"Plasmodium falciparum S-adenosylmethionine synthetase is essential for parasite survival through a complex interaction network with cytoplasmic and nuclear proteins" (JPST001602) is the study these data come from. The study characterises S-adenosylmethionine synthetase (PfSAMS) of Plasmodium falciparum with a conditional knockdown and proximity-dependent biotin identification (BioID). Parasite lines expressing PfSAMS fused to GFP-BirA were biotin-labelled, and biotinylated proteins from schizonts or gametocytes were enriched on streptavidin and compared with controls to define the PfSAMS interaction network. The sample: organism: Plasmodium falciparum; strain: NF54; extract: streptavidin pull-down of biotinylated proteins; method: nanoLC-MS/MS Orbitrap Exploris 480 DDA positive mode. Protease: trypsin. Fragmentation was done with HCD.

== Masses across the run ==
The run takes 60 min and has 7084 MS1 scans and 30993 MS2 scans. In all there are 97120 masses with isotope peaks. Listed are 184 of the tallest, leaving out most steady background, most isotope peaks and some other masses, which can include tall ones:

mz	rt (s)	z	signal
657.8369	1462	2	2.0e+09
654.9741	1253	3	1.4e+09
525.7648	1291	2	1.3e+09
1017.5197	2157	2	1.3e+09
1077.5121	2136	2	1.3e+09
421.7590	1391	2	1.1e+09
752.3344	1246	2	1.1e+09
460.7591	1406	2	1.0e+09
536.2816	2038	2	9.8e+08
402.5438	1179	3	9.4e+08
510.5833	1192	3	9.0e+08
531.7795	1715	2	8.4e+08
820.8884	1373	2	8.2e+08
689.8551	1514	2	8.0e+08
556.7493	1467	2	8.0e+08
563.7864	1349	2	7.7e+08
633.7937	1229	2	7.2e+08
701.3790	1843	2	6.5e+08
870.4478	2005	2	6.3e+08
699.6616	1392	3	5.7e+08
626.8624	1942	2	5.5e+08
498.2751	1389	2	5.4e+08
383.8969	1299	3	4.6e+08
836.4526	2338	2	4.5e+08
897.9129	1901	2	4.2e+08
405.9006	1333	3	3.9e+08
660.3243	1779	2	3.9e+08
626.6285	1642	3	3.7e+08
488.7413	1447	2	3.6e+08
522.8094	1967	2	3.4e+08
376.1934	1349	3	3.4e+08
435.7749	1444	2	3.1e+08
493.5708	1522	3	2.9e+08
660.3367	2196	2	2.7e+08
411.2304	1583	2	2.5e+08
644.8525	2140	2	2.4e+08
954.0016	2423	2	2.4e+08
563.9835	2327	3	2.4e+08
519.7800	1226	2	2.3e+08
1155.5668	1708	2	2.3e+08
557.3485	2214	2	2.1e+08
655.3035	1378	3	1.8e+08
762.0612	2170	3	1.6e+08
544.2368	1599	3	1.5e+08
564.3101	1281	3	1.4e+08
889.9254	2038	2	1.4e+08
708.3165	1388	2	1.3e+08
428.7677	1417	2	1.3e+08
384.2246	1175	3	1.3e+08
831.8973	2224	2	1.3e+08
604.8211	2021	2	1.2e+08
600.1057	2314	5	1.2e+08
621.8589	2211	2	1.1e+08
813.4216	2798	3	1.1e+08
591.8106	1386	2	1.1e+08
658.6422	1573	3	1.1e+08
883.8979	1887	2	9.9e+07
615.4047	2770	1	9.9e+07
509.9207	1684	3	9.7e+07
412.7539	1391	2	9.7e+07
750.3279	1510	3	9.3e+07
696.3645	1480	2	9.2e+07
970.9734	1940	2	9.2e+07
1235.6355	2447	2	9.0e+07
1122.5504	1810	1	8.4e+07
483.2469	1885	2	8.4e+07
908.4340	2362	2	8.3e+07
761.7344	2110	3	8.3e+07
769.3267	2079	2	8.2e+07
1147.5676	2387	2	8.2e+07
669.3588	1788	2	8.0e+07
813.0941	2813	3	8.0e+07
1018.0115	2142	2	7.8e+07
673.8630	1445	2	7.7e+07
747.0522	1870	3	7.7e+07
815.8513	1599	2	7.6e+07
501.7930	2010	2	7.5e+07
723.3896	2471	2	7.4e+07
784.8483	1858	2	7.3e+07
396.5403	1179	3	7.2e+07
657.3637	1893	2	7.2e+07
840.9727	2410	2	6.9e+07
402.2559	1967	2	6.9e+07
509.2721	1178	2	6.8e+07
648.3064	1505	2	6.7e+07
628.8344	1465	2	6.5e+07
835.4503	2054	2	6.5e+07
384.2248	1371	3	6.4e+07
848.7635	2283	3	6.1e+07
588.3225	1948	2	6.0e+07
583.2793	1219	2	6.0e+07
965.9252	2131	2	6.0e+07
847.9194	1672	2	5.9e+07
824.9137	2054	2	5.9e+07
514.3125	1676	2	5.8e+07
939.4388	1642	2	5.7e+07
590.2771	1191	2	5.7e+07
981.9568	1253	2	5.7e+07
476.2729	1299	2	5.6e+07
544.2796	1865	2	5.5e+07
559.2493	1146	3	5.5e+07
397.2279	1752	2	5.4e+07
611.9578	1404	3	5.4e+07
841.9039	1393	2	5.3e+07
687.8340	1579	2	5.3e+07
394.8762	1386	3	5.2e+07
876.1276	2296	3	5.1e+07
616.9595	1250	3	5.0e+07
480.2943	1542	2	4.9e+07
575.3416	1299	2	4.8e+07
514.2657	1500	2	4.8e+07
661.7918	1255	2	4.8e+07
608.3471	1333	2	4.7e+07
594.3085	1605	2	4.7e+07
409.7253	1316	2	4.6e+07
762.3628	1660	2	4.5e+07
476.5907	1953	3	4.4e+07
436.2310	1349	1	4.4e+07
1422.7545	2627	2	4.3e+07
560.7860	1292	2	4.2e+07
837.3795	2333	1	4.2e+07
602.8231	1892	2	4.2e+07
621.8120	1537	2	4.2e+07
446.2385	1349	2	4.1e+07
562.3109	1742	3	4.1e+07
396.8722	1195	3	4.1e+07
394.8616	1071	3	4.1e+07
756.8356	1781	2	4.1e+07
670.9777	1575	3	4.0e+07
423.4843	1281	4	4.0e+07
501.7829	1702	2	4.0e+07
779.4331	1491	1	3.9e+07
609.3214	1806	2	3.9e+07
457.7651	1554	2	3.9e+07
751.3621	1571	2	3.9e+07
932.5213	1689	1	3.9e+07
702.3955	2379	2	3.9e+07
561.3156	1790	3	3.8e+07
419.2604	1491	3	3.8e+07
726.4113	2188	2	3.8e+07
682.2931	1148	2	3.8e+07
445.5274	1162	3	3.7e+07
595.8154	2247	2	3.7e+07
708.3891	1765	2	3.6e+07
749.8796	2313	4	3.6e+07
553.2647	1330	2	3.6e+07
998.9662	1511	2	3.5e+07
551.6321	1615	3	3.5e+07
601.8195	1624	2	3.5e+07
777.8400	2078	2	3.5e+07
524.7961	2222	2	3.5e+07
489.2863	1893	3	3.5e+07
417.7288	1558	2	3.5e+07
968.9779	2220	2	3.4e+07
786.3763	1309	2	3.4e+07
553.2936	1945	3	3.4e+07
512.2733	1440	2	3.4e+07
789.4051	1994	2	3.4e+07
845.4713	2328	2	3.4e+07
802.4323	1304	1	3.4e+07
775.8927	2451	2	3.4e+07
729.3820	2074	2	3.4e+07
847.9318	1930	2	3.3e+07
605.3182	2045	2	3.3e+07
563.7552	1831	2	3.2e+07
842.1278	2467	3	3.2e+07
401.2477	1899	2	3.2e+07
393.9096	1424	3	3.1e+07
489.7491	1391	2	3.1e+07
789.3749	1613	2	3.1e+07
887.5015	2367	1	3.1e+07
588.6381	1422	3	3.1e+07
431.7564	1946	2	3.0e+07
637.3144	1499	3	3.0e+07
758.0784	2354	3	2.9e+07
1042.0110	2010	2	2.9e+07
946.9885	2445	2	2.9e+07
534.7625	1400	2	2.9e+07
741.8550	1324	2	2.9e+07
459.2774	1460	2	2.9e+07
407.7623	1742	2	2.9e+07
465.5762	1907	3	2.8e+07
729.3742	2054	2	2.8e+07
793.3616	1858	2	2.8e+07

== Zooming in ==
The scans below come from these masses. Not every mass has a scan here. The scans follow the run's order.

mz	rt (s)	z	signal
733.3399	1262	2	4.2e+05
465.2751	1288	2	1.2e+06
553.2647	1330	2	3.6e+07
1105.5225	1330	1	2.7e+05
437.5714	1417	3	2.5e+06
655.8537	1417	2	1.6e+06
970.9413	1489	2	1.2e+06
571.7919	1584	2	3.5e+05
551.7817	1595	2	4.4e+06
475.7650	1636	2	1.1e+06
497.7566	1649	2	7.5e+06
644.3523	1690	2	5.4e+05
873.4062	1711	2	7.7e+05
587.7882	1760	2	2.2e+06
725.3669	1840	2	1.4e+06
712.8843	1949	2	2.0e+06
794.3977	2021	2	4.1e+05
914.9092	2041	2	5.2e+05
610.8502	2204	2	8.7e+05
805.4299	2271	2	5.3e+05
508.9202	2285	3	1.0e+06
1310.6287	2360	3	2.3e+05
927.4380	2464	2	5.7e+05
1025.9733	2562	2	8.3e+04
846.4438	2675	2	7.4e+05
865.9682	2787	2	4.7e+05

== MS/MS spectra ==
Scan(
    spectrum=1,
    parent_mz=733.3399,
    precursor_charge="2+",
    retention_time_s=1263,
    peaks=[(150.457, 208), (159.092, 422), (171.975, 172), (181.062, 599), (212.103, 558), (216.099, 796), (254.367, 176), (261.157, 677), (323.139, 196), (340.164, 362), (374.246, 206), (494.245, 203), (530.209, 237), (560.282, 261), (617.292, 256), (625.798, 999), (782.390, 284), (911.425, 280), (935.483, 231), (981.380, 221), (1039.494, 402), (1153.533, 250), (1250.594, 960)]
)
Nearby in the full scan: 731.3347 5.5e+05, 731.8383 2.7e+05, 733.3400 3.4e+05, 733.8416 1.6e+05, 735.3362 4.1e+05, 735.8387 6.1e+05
Putative IDs:
- SQPNQEYNMLNK (prob. 99%)
Labelled peaks:
212.10  internal-PN
216.10  b2
261.16  y2
340.16  internal-QPN
374.25  y3
617.29  y10-NH3(2+)
625.80  y10(2+)
782.39  y6
911.43  y7
1039.49  y8
1153.53  y9
1250.59  y10

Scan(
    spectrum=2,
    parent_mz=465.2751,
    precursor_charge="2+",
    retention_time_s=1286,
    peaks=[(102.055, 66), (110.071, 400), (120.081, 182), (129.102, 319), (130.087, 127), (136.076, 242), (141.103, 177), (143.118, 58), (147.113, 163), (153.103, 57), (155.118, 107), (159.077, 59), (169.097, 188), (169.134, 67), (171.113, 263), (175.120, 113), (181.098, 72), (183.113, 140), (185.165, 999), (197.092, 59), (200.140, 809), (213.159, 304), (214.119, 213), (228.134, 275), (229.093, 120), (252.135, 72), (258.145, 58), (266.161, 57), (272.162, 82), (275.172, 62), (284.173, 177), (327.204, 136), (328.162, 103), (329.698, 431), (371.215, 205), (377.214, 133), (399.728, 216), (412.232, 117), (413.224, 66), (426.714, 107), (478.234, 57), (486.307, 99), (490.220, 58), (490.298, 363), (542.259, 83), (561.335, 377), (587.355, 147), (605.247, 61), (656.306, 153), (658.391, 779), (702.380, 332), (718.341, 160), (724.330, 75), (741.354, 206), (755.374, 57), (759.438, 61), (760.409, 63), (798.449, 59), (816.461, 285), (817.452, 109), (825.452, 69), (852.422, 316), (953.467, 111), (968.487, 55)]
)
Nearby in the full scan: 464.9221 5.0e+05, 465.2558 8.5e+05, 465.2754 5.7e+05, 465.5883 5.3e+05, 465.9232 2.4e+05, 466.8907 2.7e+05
Putative IDs:
- IGTPALTTR (prob. 99%)
Labelled peaks:
143.12  a2
153.10  b2-H2O
171.11  b2
175.12  y1
272.16  b3
329.70  y6(2+)
371.22  y7-H2O(2+)
377.21  y3
399.73  y8-H2O(2+)
490.30  y4
561.34  y5
658.39  y6
759.44  y7
798.45  y8-H2O
816.46  y8

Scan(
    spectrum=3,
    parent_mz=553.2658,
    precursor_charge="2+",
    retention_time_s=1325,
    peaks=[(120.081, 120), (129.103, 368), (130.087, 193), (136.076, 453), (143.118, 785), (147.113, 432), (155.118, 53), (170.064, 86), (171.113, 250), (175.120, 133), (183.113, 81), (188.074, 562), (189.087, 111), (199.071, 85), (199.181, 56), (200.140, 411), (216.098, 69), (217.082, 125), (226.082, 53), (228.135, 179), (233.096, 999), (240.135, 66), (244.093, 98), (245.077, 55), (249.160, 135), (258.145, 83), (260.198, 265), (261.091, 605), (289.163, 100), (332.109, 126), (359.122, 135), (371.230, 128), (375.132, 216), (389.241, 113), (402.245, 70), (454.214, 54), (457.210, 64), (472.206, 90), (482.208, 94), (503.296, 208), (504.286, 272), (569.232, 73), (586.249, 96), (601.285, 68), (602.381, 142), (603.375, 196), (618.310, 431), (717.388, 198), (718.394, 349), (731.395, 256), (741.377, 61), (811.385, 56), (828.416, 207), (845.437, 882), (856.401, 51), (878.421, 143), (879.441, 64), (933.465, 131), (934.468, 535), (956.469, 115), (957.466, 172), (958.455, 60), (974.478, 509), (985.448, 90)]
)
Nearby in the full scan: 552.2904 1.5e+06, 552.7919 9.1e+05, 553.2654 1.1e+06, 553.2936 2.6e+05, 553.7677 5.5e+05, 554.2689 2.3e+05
Putative IDs:
- MENLNDELK (prob. 99%)
Labelled peaks:
129.10  y1-H2O
130.09  y1-NH3
147.11  y1
200.14  internal-NL-CO
216.10  internal-EN-CO
217.08  internal-DE-CO
226.08  internal-EN-H2O
228.14  internal-NL
233.10  a2
244.09  internal-EN
245.08  internal-DE
260.20  y2
261.09  b2
359.12  internal-NDE
371.23  y3-H2O
375.13  b3
389.24  y3
472.21  internal-LNDE
601.29  y5-NH3
618.31  y5
731.40  y6
828.42  y7-NH3
845.44  y7
956.47  y8-H2O
974.48  y8

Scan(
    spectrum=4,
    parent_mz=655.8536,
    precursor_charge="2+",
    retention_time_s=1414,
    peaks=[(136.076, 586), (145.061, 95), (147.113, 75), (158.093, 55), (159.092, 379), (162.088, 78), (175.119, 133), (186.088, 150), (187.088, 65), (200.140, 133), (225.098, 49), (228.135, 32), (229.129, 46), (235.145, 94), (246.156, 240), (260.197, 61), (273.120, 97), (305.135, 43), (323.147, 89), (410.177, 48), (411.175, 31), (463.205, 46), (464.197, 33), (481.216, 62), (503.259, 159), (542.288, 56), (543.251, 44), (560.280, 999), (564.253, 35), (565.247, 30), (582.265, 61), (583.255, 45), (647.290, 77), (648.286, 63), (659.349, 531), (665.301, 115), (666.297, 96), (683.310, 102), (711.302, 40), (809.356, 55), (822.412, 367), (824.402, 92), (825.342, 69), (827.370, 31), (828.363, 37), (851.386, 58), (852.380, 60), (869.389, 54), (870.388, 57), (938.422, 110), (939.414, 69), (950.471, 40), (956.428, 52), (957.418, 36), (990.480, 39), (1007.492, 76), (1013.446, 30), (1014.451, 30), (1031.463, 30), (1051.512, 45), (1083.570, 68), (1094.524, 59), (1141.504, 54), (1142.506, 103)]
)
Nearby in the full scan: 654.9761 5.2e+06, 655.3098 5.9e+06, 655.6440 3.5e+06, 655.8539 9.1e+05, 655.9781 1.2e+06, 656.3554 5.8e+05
Putative IDs:
- NISHEDEIILK (prob. 90%)
Labelled peaks:
147.11  y1
200.14  a2
228.14  b2
260.20  y2
542.29  y9(2+)
825.34  b7
938.42  b8
1051.51  b9
1083.57  y9
Likely co-fragmented peptide: NAHSATTWSGQYVGGAEAR, 3+, precursor 654.98. Ions: y1 175.12, b2 186.09, y2 246.16, b3 323.15, b4 410.18, b5 481.22, y5 503.26, y6 560.28, b6 582.27, y7 659.35, b7 683.31, y8 822.41, b8 869.39, y9 950.47, b9 956.43, y10 1007.49, b10 1013.45, y11 1094.52, b11 1141.50

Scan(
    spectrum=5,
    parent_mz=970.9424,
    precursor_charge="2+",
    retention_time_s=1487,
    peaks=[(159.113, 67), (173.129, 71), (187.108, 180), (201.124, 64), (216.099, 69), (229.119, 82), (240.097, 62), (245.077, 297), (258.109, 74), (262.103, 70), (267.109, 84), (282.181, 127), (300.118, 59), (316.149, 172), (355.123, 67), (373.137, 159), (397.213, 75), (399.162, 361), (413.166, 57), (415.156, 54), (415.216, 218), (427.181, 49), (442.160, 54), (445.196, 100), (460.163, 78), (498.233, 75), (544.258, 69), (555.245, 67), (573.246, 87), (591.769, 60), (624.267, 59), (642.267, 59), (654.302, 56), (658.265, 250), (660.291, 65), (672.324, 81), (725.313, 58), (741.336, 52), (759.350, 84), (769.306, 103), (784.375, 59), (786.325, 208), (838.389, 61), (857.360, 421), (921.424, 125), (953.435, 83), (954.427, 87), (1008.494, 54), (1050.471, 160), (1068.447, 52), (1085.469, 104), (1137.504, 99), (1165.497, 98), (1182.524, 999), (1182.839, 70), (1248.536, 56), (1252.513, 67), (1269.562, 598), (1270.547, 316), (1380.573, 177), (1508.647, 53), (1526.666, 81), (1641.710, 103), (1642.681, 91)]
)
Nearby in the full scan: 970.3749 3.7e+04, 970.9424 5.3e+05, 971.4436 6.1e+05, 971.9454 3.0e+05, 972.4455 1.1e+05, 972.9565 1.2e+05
Putative IDs:
- VSIDEQSPDIAQC[+57.0215]VHEN (prob. 99%)
Labelled peaks:
159.11  a2
173.13  internal-SI-CO
187.11  b2
201.12  internal-SI
216.10  internal-QS
229.12  internal-ID
240.10  internal-EQ-H2O
245.08  y2-NH3
258.11  internal-EQ
262.10  y2
267.11  internal-HE
282.18  b3-H2O
300.12  internal-SPD
316.15  internal-SID
373.14  internal-DEQ
397.21  b4-H2O
399.16  y3
415.22  b4
445.20  internal-SIDE
498.23  y4
544.26  b5
591.77  y10(2+)
654.30  b6-H2O
658.27  y5
672.32  b6
741.34  b7-H2O
759.35  b7
769.31  y6-NH3
786.33  y6
838.39  b8-H2O
857.36  y7
953.44  b9-H2O
1068.45  y9-NH3
1085.47  y9
1165.50  y10-NH3
1182.52  y10
1252.51  y11-NH3
1269.56  y11
1380.57  y12-NH3
1508.65  y13-H2O
1526.67  y13
1641.71  y14

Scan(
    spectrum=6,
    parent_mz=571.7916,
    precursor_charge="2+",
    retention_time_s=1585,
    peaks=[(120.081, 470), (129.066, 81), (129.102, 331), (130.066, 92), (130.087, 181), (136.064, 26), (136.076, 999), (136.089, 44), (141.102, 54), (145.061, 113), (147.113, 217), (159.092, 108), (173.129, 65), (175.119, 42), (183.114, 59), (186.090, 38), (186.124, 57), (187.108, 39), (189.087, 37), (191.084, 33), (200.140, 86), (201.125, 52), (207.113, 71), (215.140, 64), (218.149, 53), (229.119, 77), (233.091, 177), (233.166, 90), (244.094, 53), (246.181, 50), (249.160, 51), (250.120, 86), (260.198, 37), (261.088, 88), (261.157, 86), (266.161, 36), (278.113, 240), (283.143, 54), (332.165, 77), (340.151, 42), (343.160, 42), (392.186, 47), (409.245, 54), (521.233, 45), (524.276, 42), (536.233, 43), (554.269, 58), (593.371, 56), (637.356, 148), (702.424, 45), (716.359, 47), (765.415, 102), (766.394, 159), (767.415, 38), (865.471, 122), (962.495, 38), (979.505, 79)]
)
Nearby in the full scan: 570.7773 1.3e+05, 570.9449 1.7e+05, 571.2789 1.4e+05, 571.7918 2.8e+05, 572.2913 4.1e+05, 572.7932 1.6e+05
Putative IDs:
- YNVEIDYVK (prob. 99%)
Labelled peaks:
129.10  y1-H2O
130.09  y1-NH3
136.08  immonium Y
147.11  y1
201.13  internal-VE-CO
229.12  internal-VE
246.18  y2
250.12  a2
261.09  b2-NH3
278.11  b2
343.16  internal-NVE
409.25  y3
524.28  y4
637.36  y5
766.39  y6
865.47  y7
962.50  y8-NH3
979.51  y8

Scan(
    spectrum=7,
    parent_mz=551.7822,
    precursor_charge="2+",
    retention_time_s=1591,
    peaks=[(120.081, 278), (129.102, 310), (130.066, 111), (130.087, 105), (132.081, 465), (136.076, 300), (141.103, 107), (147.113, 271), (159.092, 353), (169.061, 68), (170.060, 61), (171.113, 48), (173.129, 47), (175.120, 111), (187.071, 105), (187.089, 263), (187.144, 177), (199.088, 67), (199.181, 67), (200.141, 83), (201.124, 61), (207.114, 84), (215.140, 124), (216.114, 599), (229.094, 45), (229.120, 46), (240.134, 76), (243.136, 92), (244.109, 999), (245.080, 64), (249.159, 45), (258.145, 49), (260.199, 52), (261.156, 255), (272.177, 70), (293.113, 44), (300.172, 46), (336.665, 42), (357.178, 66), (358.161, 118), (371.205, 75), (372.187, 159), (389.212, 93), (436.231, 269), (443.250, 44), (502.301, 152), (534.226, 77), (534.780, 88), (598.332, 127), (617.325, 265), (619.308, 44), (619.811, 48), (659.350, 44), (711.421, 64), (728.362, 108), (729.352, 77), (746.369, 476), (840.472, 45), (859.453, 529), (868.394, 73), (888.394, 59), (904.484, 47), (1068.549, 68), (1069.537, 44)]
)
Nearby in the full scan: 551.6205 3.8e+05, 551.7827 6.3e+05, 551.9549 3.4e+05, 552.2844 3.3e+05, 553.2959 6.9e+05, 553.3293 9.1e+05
Putative IDs:
- GWIEDIQNK (prob. 99%)
Labelled peaks:
129.10  y1-H2O
130.09  y1-NH3
147.11  y1
159.09  immonium W
201.12  internal-DI-CO
215.14  internal-IE-CO
216.11  a2
229.12  internal-DI
243.14  internal-IE
244.11  b2
261.16  y2
272.18  internal-WI-CO
300.17  internal-WI
357.18  internal-DIQ
358.16  internal-IED
371.21  y3-H2O
372.19  y3-NH3
389.21  y3
502.30  y4
617.33  y5
728.36  y6-H2O
746.37  y6
859.45  y7

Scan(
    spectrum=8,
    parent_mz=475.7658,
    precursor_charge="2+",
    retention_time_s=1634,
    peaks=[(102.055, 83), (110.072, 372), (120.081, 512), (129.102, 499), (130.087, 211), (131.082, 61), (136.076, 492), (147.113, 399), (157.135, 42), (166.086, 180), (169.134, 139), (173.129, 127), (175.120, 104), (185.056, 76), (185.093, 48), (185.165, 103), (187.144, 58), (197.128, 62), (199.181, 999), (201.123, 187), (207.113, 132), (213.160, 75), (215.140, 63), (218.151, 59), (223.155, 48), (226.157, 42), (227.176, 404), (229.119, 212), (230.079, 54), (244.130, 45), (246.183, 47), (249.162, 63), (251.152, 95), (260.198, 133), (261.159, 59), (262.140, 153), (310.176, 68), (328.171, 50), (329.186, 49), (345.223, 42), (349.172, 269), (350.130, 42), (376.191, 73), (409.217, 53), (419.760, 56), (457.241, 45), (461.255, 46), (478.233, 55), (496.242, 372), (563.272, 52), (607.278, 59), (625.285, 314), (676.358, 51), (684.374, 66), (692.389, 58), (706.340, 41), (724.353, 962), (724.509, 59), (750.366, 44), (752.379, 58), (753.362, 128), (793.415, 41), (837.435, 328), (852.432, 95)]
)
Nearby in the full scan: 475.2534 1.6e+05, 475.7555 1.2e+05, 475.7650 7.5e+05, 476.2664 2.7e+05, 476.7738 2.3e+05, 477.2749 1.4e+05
Putative IDs:
- ILVEFSDK (prob. 99%)
Labelled peaks:
102.06  immonium E
120.08  immonium F
129.10  y1-H2O
130.09  y1-NH3
147.11  y1
185.17  internal-LV-CO
199.18  a2
201.12  internal-VE-CO
213.16  internal-LV
227.18  b2
229.12  internal-VE
244.13  y2-H2O
262.14  y2
349.17  y3
478.23  y4-H2O
496.24  y4
607.28  y5-H2O
625.29  y5
706.34  y6-H2O
724.35  y6
837.44  y7

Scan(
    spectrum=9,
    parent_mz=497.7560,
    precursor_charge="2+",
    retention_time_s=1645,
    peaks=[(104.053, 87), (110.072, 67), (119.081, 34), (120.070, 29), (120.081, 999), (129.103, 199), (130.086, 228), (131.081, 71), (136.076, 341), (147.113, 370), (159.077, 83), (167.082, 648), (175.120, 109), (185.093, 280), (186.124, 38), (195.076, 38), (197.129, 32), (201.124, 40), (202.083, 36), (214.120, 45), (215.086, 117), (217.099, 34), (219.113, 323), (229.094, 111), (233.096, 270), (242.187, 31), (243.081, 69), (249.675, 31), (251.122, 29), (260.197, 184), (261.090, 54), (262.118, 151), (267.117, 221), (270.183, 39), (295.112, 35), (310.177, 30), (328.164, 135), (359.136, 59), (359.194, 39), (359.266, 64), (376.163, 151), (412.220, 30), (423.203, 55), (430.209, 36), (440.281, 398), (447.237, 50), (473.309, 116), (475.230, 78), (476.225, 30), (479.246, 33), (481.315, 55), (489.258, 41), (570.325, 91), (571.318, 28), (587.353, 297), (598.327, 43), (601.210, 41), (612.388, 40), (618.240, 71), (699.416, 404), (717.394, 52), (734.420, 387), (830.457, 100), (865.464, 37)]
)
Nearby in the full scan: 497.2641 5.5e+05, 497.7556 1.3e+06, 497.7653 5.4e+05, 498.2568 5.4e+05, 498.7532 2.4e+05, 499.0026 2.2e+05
Putative IDs:
- EMFNNVLK (prob. 99%)
Labelled peaks:
104.05  immonium M
120.08  immonium F
129.10  y1-H2O
130.09  y1-NH3
147.11  y1
186.12  internal-NV-CO
214.12  internal-NV
229.09  internal-NN
233.10  a2
242.19  y2-H2O
243.08  b2-H2O
260.20  y2
261.09  b2
262.12  internal-FN
328.16  internal-NNV
359.27  y3
376.16  internal-FNN
473.31  y4
475.23  internal-FNNV
570.33  y5-NH3
587.35  y5
618.24  b5-H2O
717.39  y6-NH3
734.42  y6
865.46  y7

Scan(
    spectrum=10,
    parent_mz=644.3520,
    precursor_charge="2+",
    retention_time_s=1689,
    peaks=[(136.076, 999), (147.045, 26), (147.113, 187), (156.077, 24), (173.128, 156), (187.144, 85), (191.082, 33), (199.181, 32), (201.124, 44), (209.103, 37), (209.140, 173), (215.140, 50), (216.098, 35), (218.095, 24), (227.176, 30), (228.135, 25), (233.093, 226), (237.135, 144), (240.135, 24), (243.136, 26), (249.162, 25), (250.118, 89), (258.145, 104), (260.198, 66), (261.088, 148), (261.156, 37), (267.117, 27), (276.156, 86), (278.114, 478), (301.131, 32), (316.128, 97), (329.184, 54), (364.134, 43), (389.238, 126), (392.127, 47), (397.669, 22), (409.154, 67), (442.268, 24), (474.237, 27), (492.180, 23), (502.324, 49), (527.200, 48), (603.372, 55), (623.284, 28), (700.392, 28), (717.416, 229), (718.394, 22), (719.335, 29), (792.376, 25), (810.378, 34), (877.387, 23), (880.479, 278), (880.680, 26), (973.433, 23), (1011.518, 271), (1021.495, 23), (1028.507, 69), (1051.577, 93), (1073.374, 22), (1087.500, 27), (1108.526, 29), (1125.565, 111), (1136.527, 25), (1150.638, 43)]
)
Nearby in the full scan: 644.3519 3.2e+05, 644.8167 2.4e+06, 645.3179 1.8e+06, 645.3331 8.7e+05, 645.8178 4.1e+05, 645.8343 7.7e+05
Putative IDs:
- HVGIYTIEDIK (prob. 98%)
Labelled peaks:
136.08  immonium Y
147.11  y1
209.14  a2
237.14  b2
260.20  y2
700.39  y6-H2O
718.39  y6
1028.51  b9
1051.58  y9
1150.64  y10
Likely co-fragmented peptide: YNMYNTLIEK, 2+, precursor 644.82. Ions: y2 276.16, b2 278.11, y3 389.24, b3 409.15, y4 502.32, y5 603.37, y6 717.42, y7 880.48, y8 1011.52, y9 1125.57

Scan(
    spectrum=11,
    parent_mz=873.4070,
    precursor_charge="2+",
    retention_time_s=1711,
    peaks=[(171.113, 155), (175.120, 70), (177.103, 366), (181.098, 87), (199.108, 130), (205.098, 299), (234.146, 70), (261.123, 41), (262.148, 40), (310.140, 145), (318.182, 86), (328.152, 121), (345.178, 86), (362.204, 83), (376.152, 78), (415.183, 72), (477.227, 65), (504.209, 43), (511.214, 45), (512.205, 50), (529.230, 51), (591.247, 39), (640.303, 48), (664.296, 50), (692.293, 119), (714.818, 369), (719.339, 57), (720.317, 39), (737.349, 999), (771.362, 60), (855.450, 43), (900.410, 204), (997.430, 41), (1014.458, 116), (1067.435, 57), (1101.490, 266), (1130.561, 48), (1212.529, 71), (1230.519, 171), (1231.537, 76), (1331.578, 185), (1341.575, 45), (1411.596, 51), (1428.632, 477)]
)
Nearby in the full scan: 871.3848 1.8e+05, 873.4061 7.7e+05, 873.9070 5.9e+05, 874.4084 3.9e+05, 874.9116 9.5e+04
Putative IDs:
- GFLPTESNYPYDQSK (prob. 99%)
Labelled peaks:
171.11  internal-PT-CO
177.10  a2
181.10  internal-PT-H2O
199.11  internal-PT
205.10  b2
234.15  y2
261.12  internal-YP
310.14  internal-PTE-H2O
318.18  b3
328.15  internal-PTE
345.18  y3-NH3
362.20  y3
376.15  internal-PYD
415.18  internal-PTES
477.23  y4
504.21  internal-PYDQ
529.23  internal-PTESN
640.30  y5
692.29  internal-PTESNY
714.82  y12(2+)
719.34  y6-H2O
720.32  y6-NH3
737.35  y6
771.36  y13(2+)
900.41  y7
997.43  y8-NH3
1014.46  y8
1101.49  y9
1212.53  y10-H2O
1230.52  y10
1331.58  y11
1411.60  y12-NH3
1428.63  y12

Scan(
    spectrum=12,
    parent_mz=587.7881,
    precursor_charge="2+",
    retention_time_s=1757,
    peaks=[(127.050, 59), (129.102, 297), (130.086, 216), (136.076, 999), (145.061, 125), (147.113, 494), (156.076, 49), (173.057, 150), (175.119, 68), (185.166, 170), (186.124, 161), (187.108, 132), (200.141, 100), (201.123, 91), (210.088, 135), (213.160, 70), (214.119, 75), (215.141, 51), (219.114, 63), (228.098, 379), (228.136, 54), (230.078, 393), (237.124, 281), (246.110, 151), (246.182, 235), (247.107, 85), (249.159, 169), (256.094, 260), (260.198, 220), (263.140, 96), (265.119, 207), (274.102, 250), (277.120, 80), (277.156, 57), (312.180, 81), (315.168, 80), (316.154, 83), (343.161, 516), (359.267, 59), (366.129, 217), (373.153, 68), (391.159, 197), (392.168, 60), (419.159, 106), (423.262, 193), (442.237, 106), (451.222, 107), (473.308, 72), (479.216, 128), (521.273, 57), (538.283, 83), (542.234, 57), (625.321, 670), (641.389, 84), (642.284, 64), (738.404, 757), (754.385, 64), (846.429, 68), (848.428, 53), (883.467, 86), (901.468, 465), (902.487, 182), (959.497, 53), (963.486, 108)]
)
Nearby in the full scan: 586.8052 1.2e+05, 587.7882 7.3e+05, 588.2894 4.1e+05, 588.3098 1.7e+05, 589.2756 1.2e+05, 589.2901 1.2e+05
Putative IDs:
- DGTYLSDYIK (prob. 99%)
Labelled peaks:
129.10  y1-H2O
130.09  y1-NH3
136.08  immonium Y
145.06  a2
147.11  y1
173.06  b2
201.12  internal-LS
237.12  internal-TY-CO
246.11  a3
247.11  internal-TY-H2O
249.16  internal-YL-CO
256.09  b3-H2O
260.20  y2
265.12  internal-TY
274.10  b3
277.16  internal-YL
366.13  internal-SDY
419.16  b4-H2O
423.26  y3
442.24  y7-H2O(2+)
479.22  internal-YLSD
521.27  y9-H2O(2+)
538.28  y4
625.32  y5
738.40  y6
883.47  y7-H2O
901.47  y7

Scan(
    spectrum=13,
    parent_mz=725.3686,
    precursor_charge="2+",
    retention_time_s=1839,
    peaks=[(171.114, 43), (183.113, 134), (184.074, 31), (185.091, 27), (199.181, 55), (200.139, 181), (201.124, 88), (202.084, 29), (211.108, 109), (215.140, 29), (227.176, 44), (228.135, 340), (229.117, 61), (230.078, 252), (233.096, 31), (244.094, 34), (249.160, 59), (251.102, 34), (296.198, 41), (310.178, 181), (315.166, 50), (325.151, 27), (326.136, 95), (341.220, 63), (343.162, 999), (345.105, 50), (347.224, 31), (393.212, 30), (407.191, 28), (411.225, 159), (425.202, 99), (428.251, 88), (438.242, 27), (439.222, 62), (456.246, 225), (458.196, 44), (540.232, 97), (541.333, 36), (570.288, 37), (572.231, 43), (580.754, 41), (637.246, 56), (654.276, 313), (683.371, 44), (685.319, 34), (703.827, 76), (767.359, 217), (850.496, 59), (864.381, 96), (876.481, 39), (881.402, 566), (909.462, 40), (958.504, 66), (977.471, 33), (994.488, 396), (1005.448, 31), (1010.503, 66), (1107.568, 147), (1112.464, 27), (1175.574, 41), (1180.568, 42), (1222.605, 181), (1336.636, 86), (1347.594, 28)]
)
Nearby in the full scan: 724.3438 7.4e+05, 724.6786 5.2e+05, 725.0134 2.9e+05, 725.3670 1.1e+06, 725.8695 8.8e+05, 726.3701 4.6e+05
Putative IDs:
- INDLLNINDDYK (prob. 99%)
Labelled peaks:
199.18  internal-LL-CO
200.14  a2
201.12  internal-DL-CO
202.08  internal-ND-CO
211.11  b2-NH3
227.18  internal-LL
228.14  b2
229.12  internal-DL
230.08  internal-ND
310.18  y2
315.17  a3
325.15  b3-H2O
326.14  b3-NH3
341.22  internal-LLN
343.16  b3
345.11  internal-NDD
407.19  y3-H2O
425.20  y3
428.25  a4
438.24  b4-H2O
439.22  b4-NH3
456.25  b4
540.23  y4
637.25  y5-NH3
654.28  y5
683.37  b6
767.36  y6
864.38  y7-NH3
881.40  y7
977.47  y8-NH3
994.49  y8
1107.57  y9
1222.61  y10
1336.64  y11

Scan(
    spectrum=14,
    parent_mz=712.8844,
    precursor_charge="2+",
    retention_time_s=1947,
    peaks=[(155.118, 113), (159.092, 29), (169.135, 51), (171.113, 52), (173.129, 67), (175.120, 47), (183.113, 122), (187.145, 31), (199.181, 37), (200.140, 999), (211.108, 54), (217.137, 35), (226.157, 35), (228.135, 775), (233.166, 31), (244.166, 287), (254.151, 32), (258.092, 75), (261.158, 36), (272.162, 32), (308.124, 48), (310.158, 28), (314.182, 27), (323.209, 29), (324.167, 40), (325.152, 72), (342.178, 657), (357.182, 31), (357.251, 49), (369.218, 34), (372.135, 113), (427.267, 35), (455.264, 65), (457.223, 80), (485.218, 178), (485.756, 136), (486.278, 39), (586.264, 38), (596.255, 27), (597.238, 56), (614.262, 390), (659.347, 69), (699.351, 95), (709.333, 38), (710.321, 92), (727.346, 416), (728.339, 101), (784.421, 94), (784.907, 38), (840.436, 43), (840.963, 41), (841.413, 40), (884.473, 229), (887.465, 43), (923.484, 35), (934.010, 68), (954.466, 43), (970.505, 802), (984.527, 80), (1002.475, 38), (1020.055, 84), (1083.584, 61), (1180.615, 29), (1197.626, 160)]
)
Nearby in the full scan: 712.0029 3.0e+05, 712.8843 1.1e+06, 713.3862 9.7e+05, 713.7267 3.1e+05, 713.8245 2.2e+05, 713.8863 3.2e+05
Putative IDs:
- NINIPC[+57.0215]NIEIPK (prob. 90%)
Labelled peaks:
200.14  a2
211.11  b2-NH3
226.16  y2-H2O
228.14  b2
244.17  y2
258.09  internal-PC[+57.0215]
314.18  a3
324.17  b3-H2O
325.15  b3-NH3
342.18  b3
357.25  y3
372.14  internal-PC[+57.0215]N
427.27  a4
455.26  b4
485.22  internal-NIPC[+57.0215]
485.76  y8(2+)
614.26  internal-PC[+57.0215]NIE
727.35  internal-PC[+57.0215]NIEI
970.51  y8
1083.58  y9
1180.62  y10-NH3
1197.63  y10

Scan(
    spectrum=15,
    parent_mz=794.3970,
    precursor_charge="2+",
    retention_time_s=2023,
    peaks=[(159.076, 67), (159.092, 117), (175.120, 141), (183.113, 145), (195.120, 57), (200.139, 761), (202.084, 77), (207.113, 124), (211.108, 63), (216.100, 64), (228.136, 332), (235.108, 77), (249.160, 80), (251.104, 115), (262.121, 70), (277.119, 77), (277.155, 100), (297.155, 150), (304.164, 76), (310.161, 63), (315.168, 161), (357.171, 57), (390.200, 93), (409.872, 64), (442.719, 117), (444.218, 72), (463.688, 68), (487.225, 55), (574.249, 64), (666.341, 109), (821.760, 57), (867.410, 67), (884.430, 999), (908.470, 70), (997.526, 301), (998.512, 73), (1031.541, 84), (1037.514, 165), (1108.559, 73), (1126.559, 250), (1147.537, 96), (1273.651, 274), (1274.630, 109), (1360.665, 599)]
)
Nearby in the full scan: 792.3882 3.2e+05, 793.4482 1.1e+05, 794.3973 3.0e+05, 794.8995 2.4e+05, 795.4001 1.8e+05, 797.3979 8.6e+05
Putative IDs: no reliable match

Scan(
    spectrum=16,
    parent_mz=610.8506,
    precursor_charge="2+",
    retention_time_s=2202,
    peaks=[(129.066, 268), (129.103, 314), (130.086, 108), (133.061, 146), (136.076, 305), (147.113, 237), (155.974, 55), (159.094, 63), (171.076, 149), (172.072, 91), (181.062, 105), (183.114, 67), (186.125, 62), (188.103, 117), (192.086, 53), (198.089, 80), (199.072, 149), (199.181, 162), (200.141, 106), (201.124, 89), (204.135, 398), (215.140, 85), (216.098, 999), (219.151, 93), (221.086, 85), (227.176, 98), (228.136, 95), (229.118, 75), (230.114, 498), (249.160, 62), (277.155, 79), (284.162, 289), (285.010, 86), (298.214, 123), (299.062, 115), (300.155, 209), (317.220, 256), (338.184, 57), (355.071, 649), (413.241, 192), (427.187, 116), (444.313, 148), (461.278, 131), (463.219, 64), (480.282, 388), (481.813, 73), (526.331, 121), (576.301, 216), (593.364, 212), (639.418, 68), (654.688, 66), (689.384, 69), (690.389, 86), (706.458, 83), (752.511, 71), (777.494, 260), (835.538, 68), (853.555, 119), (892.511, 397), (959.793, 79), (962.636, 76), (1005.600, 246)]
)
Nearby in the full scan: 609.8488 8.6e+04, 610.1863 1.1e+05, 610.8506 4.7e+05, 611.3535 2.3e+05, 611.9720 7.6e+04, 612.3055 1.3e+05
Putative IDs:
- TNLDALLYIGK (prob. 99%)
Labelled peaks:
129.10  y1-H2O
130.09  y1-NH3
136.08  immonium Y
147.11  y1
186.13  y2-H2O
188.10  a2
198.09  b2-H2O
199.07  b2-NH3
199.18  internal-LL-CO
200.14  internal-NL-CO
201.12  internal-LD-CO
204.14  y2
216.10  b2
227.18  internal-LL
228.14  internal-NL
229.12  internal-LD
249.16  internal-LY-CO
277.16  internal-LY
298.21  internal-ALL
300.16  internal-LDA
317.22  y3
413.24  internal-LDAL
427.19  b4-NH3
461.28  internal-ALLY
480.28  y4
593.36  y5
706.46  y6
777.49  y7
892.51  y8
1005.60  y9

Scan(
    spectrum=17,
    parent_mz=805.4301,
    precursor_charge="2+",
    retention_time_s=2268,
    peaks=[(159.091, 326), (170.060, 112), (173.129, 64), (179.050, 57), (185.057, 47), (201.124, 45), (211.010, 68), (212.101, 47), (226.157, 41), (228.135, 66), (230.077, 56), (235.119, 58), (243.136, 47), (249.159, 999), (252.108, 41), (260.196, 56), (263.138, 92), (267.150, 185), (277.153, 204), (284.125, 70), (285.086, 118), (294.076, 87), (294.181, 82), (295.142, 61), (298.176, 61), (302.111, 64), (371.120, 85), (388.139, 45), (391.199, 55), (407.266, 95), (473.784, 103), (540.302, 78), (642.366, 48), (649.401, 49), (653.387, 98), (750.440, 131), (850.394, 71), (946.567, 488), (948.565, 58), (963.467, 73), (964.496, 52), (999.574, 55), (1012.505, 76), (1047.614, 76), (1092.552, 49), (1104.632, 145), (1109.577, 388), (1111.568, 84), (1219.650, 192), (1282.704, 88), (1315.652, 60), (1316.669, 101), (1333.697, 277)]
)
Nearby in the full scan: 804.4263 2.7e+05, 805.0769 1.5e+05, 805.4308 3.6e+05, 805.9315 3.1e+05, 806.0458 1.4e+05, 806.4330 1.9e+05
Putative IDs:
- YINN[+0.9840]GTPVTLELFK (prob. 99%)
Labelled peaks:
173.13  internal-VT-CO
201.12  internal-VT
228.14  internal-IN
230.08  internal-NN[+0.9840]
243.14  internal-LE
249.16  a2
277.15  b2
294.18  y2
298.18  internal-TPV
391.20  b3
407.27  y3
473.78  y8(2+)
540.30  internal-PVTLE
649.40  y5
653.39  internal-PVTLEL
750.44  y6
946.57  y8
1047.61  y9
1104.63  y10
1219.65  y11
1316.67  b12
1333.70  y12

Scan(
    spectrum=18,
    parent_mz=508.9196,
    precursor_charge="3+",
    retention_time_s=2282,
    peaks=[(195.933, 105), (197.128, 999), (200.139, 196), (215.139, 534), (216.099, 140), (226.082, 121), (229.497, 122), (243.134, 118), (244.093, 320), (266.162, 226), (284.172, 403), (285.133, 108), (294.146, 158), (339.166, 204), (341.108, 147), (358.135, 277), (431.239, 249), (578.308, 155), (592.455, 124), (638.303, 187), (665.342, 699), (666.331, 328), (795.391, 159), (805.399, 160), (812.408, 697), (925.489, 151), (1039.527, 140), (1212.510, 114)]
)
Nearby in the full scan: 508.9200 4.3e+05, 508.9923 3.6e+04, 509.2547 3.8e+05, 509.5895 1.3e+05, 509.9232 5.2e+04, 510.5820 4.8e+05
Putative IDs:
- ELNENIFSFFHK (prob. 90%)
Labelled peaks:
215.14  a2
216.10  internal-NE-CO
226.08  internal-NE-H2O
243.13  b2
244.09  internal-NE
266.16  y2-H2O
284.17  y2
285.13  internal-FH
339.17  b3-H2O
358.14  internal-NEN
431.24  y3
578.31  y4
665.34  y5
795.39  y6-NH3
812.41  y6
925.49  y7
1039.53  y8

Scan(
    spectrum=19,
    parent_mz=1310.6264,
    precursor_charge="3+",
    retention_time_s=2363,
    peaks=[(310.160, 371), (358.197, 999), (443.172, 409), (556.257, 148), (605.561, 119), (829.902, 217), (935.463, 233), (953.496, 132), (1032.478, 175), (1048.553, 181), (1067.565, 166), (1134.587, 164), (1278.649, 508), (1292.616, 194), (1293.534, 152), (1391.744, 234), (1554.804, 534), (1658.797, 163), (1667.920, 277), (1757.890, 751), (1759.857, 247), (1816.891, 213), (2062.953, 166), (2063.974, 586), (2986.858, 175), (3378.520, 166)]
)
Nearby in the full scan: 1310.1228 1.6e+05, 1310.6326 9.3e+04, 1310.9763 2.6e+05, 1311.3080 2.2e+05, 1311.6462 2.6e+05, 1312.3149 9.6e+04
Putative IDs: not identified

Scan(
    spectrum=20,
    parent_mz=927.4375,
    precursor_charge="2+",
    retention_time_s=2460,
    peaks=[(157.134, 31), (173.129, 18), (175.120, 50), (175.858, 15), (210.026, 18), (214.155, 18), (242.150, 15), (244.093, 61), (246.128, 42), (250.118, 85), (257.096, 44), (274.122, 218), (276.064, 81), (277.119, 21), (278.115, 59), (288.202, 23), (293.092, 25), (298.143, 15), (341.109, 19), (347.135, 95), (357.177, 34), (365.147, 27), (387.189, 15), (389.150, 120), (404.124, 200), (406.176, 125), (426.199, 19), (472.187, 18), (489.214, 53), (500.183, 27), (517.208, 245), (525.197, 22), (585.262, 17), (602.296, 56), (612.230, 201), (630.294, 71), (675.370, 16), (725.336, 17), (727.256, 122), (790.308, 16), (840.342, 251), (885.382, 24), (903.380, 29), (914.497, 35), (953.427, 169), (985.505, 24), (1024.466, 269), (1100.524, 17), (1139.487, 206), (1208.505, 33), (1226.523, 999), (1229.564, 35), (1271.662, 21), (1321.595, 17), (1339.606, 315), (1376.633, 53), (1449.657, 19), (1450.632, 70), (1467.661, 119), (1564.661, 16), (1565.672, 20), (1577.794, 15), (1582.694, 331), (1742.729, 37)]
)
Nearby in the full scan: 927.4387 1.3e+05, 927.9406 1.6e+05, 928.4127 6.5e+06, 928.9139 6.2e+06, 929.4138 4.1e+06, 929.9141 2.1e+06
Putative IDs:
- NYSIFEDFYDNVVTK (prob. 90%)
Labelled peaks:
250.12  a2
278.12  b2
347.14  b3-H2O
365.15  b3
675.37  y6
985.51  y8
1100.52  y9
1229.56  y10
1376.63  y11

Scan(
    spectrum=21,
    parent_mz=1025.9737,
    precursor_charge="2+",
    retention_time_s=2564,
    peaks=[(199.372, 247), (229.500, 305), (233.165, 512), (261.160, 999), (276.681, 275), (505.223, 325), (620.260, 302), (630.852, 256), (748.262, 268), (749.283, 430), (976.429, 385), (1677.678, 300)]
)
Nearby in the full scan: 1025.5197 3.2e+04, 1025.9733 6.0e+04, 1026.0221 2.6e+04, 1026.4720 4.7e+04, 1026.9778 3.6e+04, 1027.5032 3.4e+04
Putative IDs:
- IFIFDEFYNIEDDNEK (prob. 90%)
Labelled peaks:
233.17  a2
261.16  b2
505.22  y4
620.26  y5
749.28  y6
976.43  y8
1677.68  y13

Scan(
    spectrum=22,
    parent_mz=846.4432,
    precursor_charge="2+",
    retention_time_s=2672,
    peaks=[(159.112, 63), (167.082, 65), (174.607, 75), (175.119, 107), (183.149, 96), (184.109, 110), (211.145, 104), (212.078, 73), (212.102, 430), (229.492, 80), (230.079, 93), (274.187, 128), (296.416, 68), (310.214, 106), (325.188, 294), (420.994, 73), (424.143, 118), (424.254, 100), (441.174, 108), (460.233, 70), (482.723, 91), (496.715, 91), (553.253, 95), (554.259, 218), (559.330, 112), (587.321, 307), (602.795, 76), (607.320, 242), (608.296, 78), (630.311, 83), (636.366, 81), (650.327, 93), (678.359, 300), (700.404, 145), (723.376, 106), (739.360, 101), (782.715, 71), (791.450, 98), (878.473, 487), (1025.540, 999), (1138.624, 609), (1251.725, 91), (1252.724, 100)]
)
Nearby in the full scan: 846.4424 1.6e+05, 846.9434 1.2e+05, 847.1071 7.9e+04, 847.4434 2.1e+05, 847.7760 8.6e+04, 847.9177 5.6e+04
Putative IDs:
- DNPNLLFSIAGFEVR (prob. 99%)
Labelled peaks:
175.12  y1
184.11  internal-NP-CO
212.10  internal-NP
230.08  b2
274.19  y2
325.19  internal-PNL
424.14  b4-NH3
441.17  b4
554.26  b5
607.32  y5
650.33  b6-NH3
678.36  y6
791.45  y7
878.47  y8
1025.54  y9
1138.62  y10
1251.73  y11
1252.72  y11+i

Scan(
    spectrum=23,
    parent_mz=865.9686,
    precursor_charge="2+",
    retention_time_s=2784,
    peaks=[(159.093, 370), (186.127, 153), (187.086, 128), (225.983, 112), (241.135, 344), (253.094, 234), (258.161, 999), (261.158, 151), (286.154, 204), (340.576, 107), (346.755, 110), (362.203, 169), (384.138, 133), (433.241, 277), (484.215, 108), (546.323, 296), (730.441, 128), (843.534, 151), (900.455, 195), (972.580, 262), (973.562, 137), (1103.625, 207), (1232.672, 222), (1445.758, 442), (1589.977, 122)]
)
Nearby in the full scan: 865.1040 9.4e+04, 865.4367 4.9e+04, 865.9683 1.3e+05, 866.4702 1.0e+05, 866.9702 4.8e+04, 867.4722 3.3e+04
Putative IDs:
- WVGGVEMELIAIATGGK (prob. 90%)
Labelled peaks:
159.09  immonium W
258.16  a2
261.16  y3
286.15  b2
362.20  y4
433.24  y5
546.32  y6
730.44  y8
843.53  y9
972.58  y10
1103.63  y11
1232.67  y12
1445.76  y15

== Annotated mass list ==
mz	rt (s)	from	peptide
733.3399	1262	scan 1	SQPNQEYNMLNK
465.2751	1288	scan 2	IGTPALTTR
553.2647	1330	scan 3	MENLNDELK
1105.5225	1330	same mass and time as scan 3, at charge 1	MENLNDELK
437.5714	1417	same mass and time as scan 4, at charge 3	NISHEDEIILK
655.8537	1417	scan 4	NISHEDEIILK
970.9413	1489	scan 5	VSIDEQSPDIAQC[+57.0215]VHEN
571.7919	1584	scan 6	YNVEIDYVK
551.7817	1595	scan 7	GWIEDIQNK
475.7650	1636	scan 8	ILVEFSDK
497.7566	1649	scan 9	EMFNNVLK
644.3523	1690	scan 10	HVGIYTIEDIK
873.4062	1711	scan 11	GFLPTESNYPYDQSK
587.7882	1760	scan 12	DGTYLSDYIK
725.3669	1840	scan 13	INDLLNINDDYK
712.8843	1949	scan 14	NINIPC[+57.0215]NIEIPK
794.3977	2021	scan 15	unknown
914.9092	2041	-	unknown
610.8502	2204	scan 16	TNLDALLYIGK
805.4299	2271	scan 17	YINN[+0.9840]GTPVTLELFK
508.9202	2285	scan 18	ELNENIFSFFHK
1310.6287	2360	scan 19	unknown
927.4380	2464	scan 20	NYSIFEDFYDNVVTK
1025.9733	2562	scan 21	IFIFDEFYNIEDDNEK
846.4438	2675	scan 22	DNPNLLFSIAGFEVR
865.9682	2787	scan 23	WVGGVEMELIAIATGGK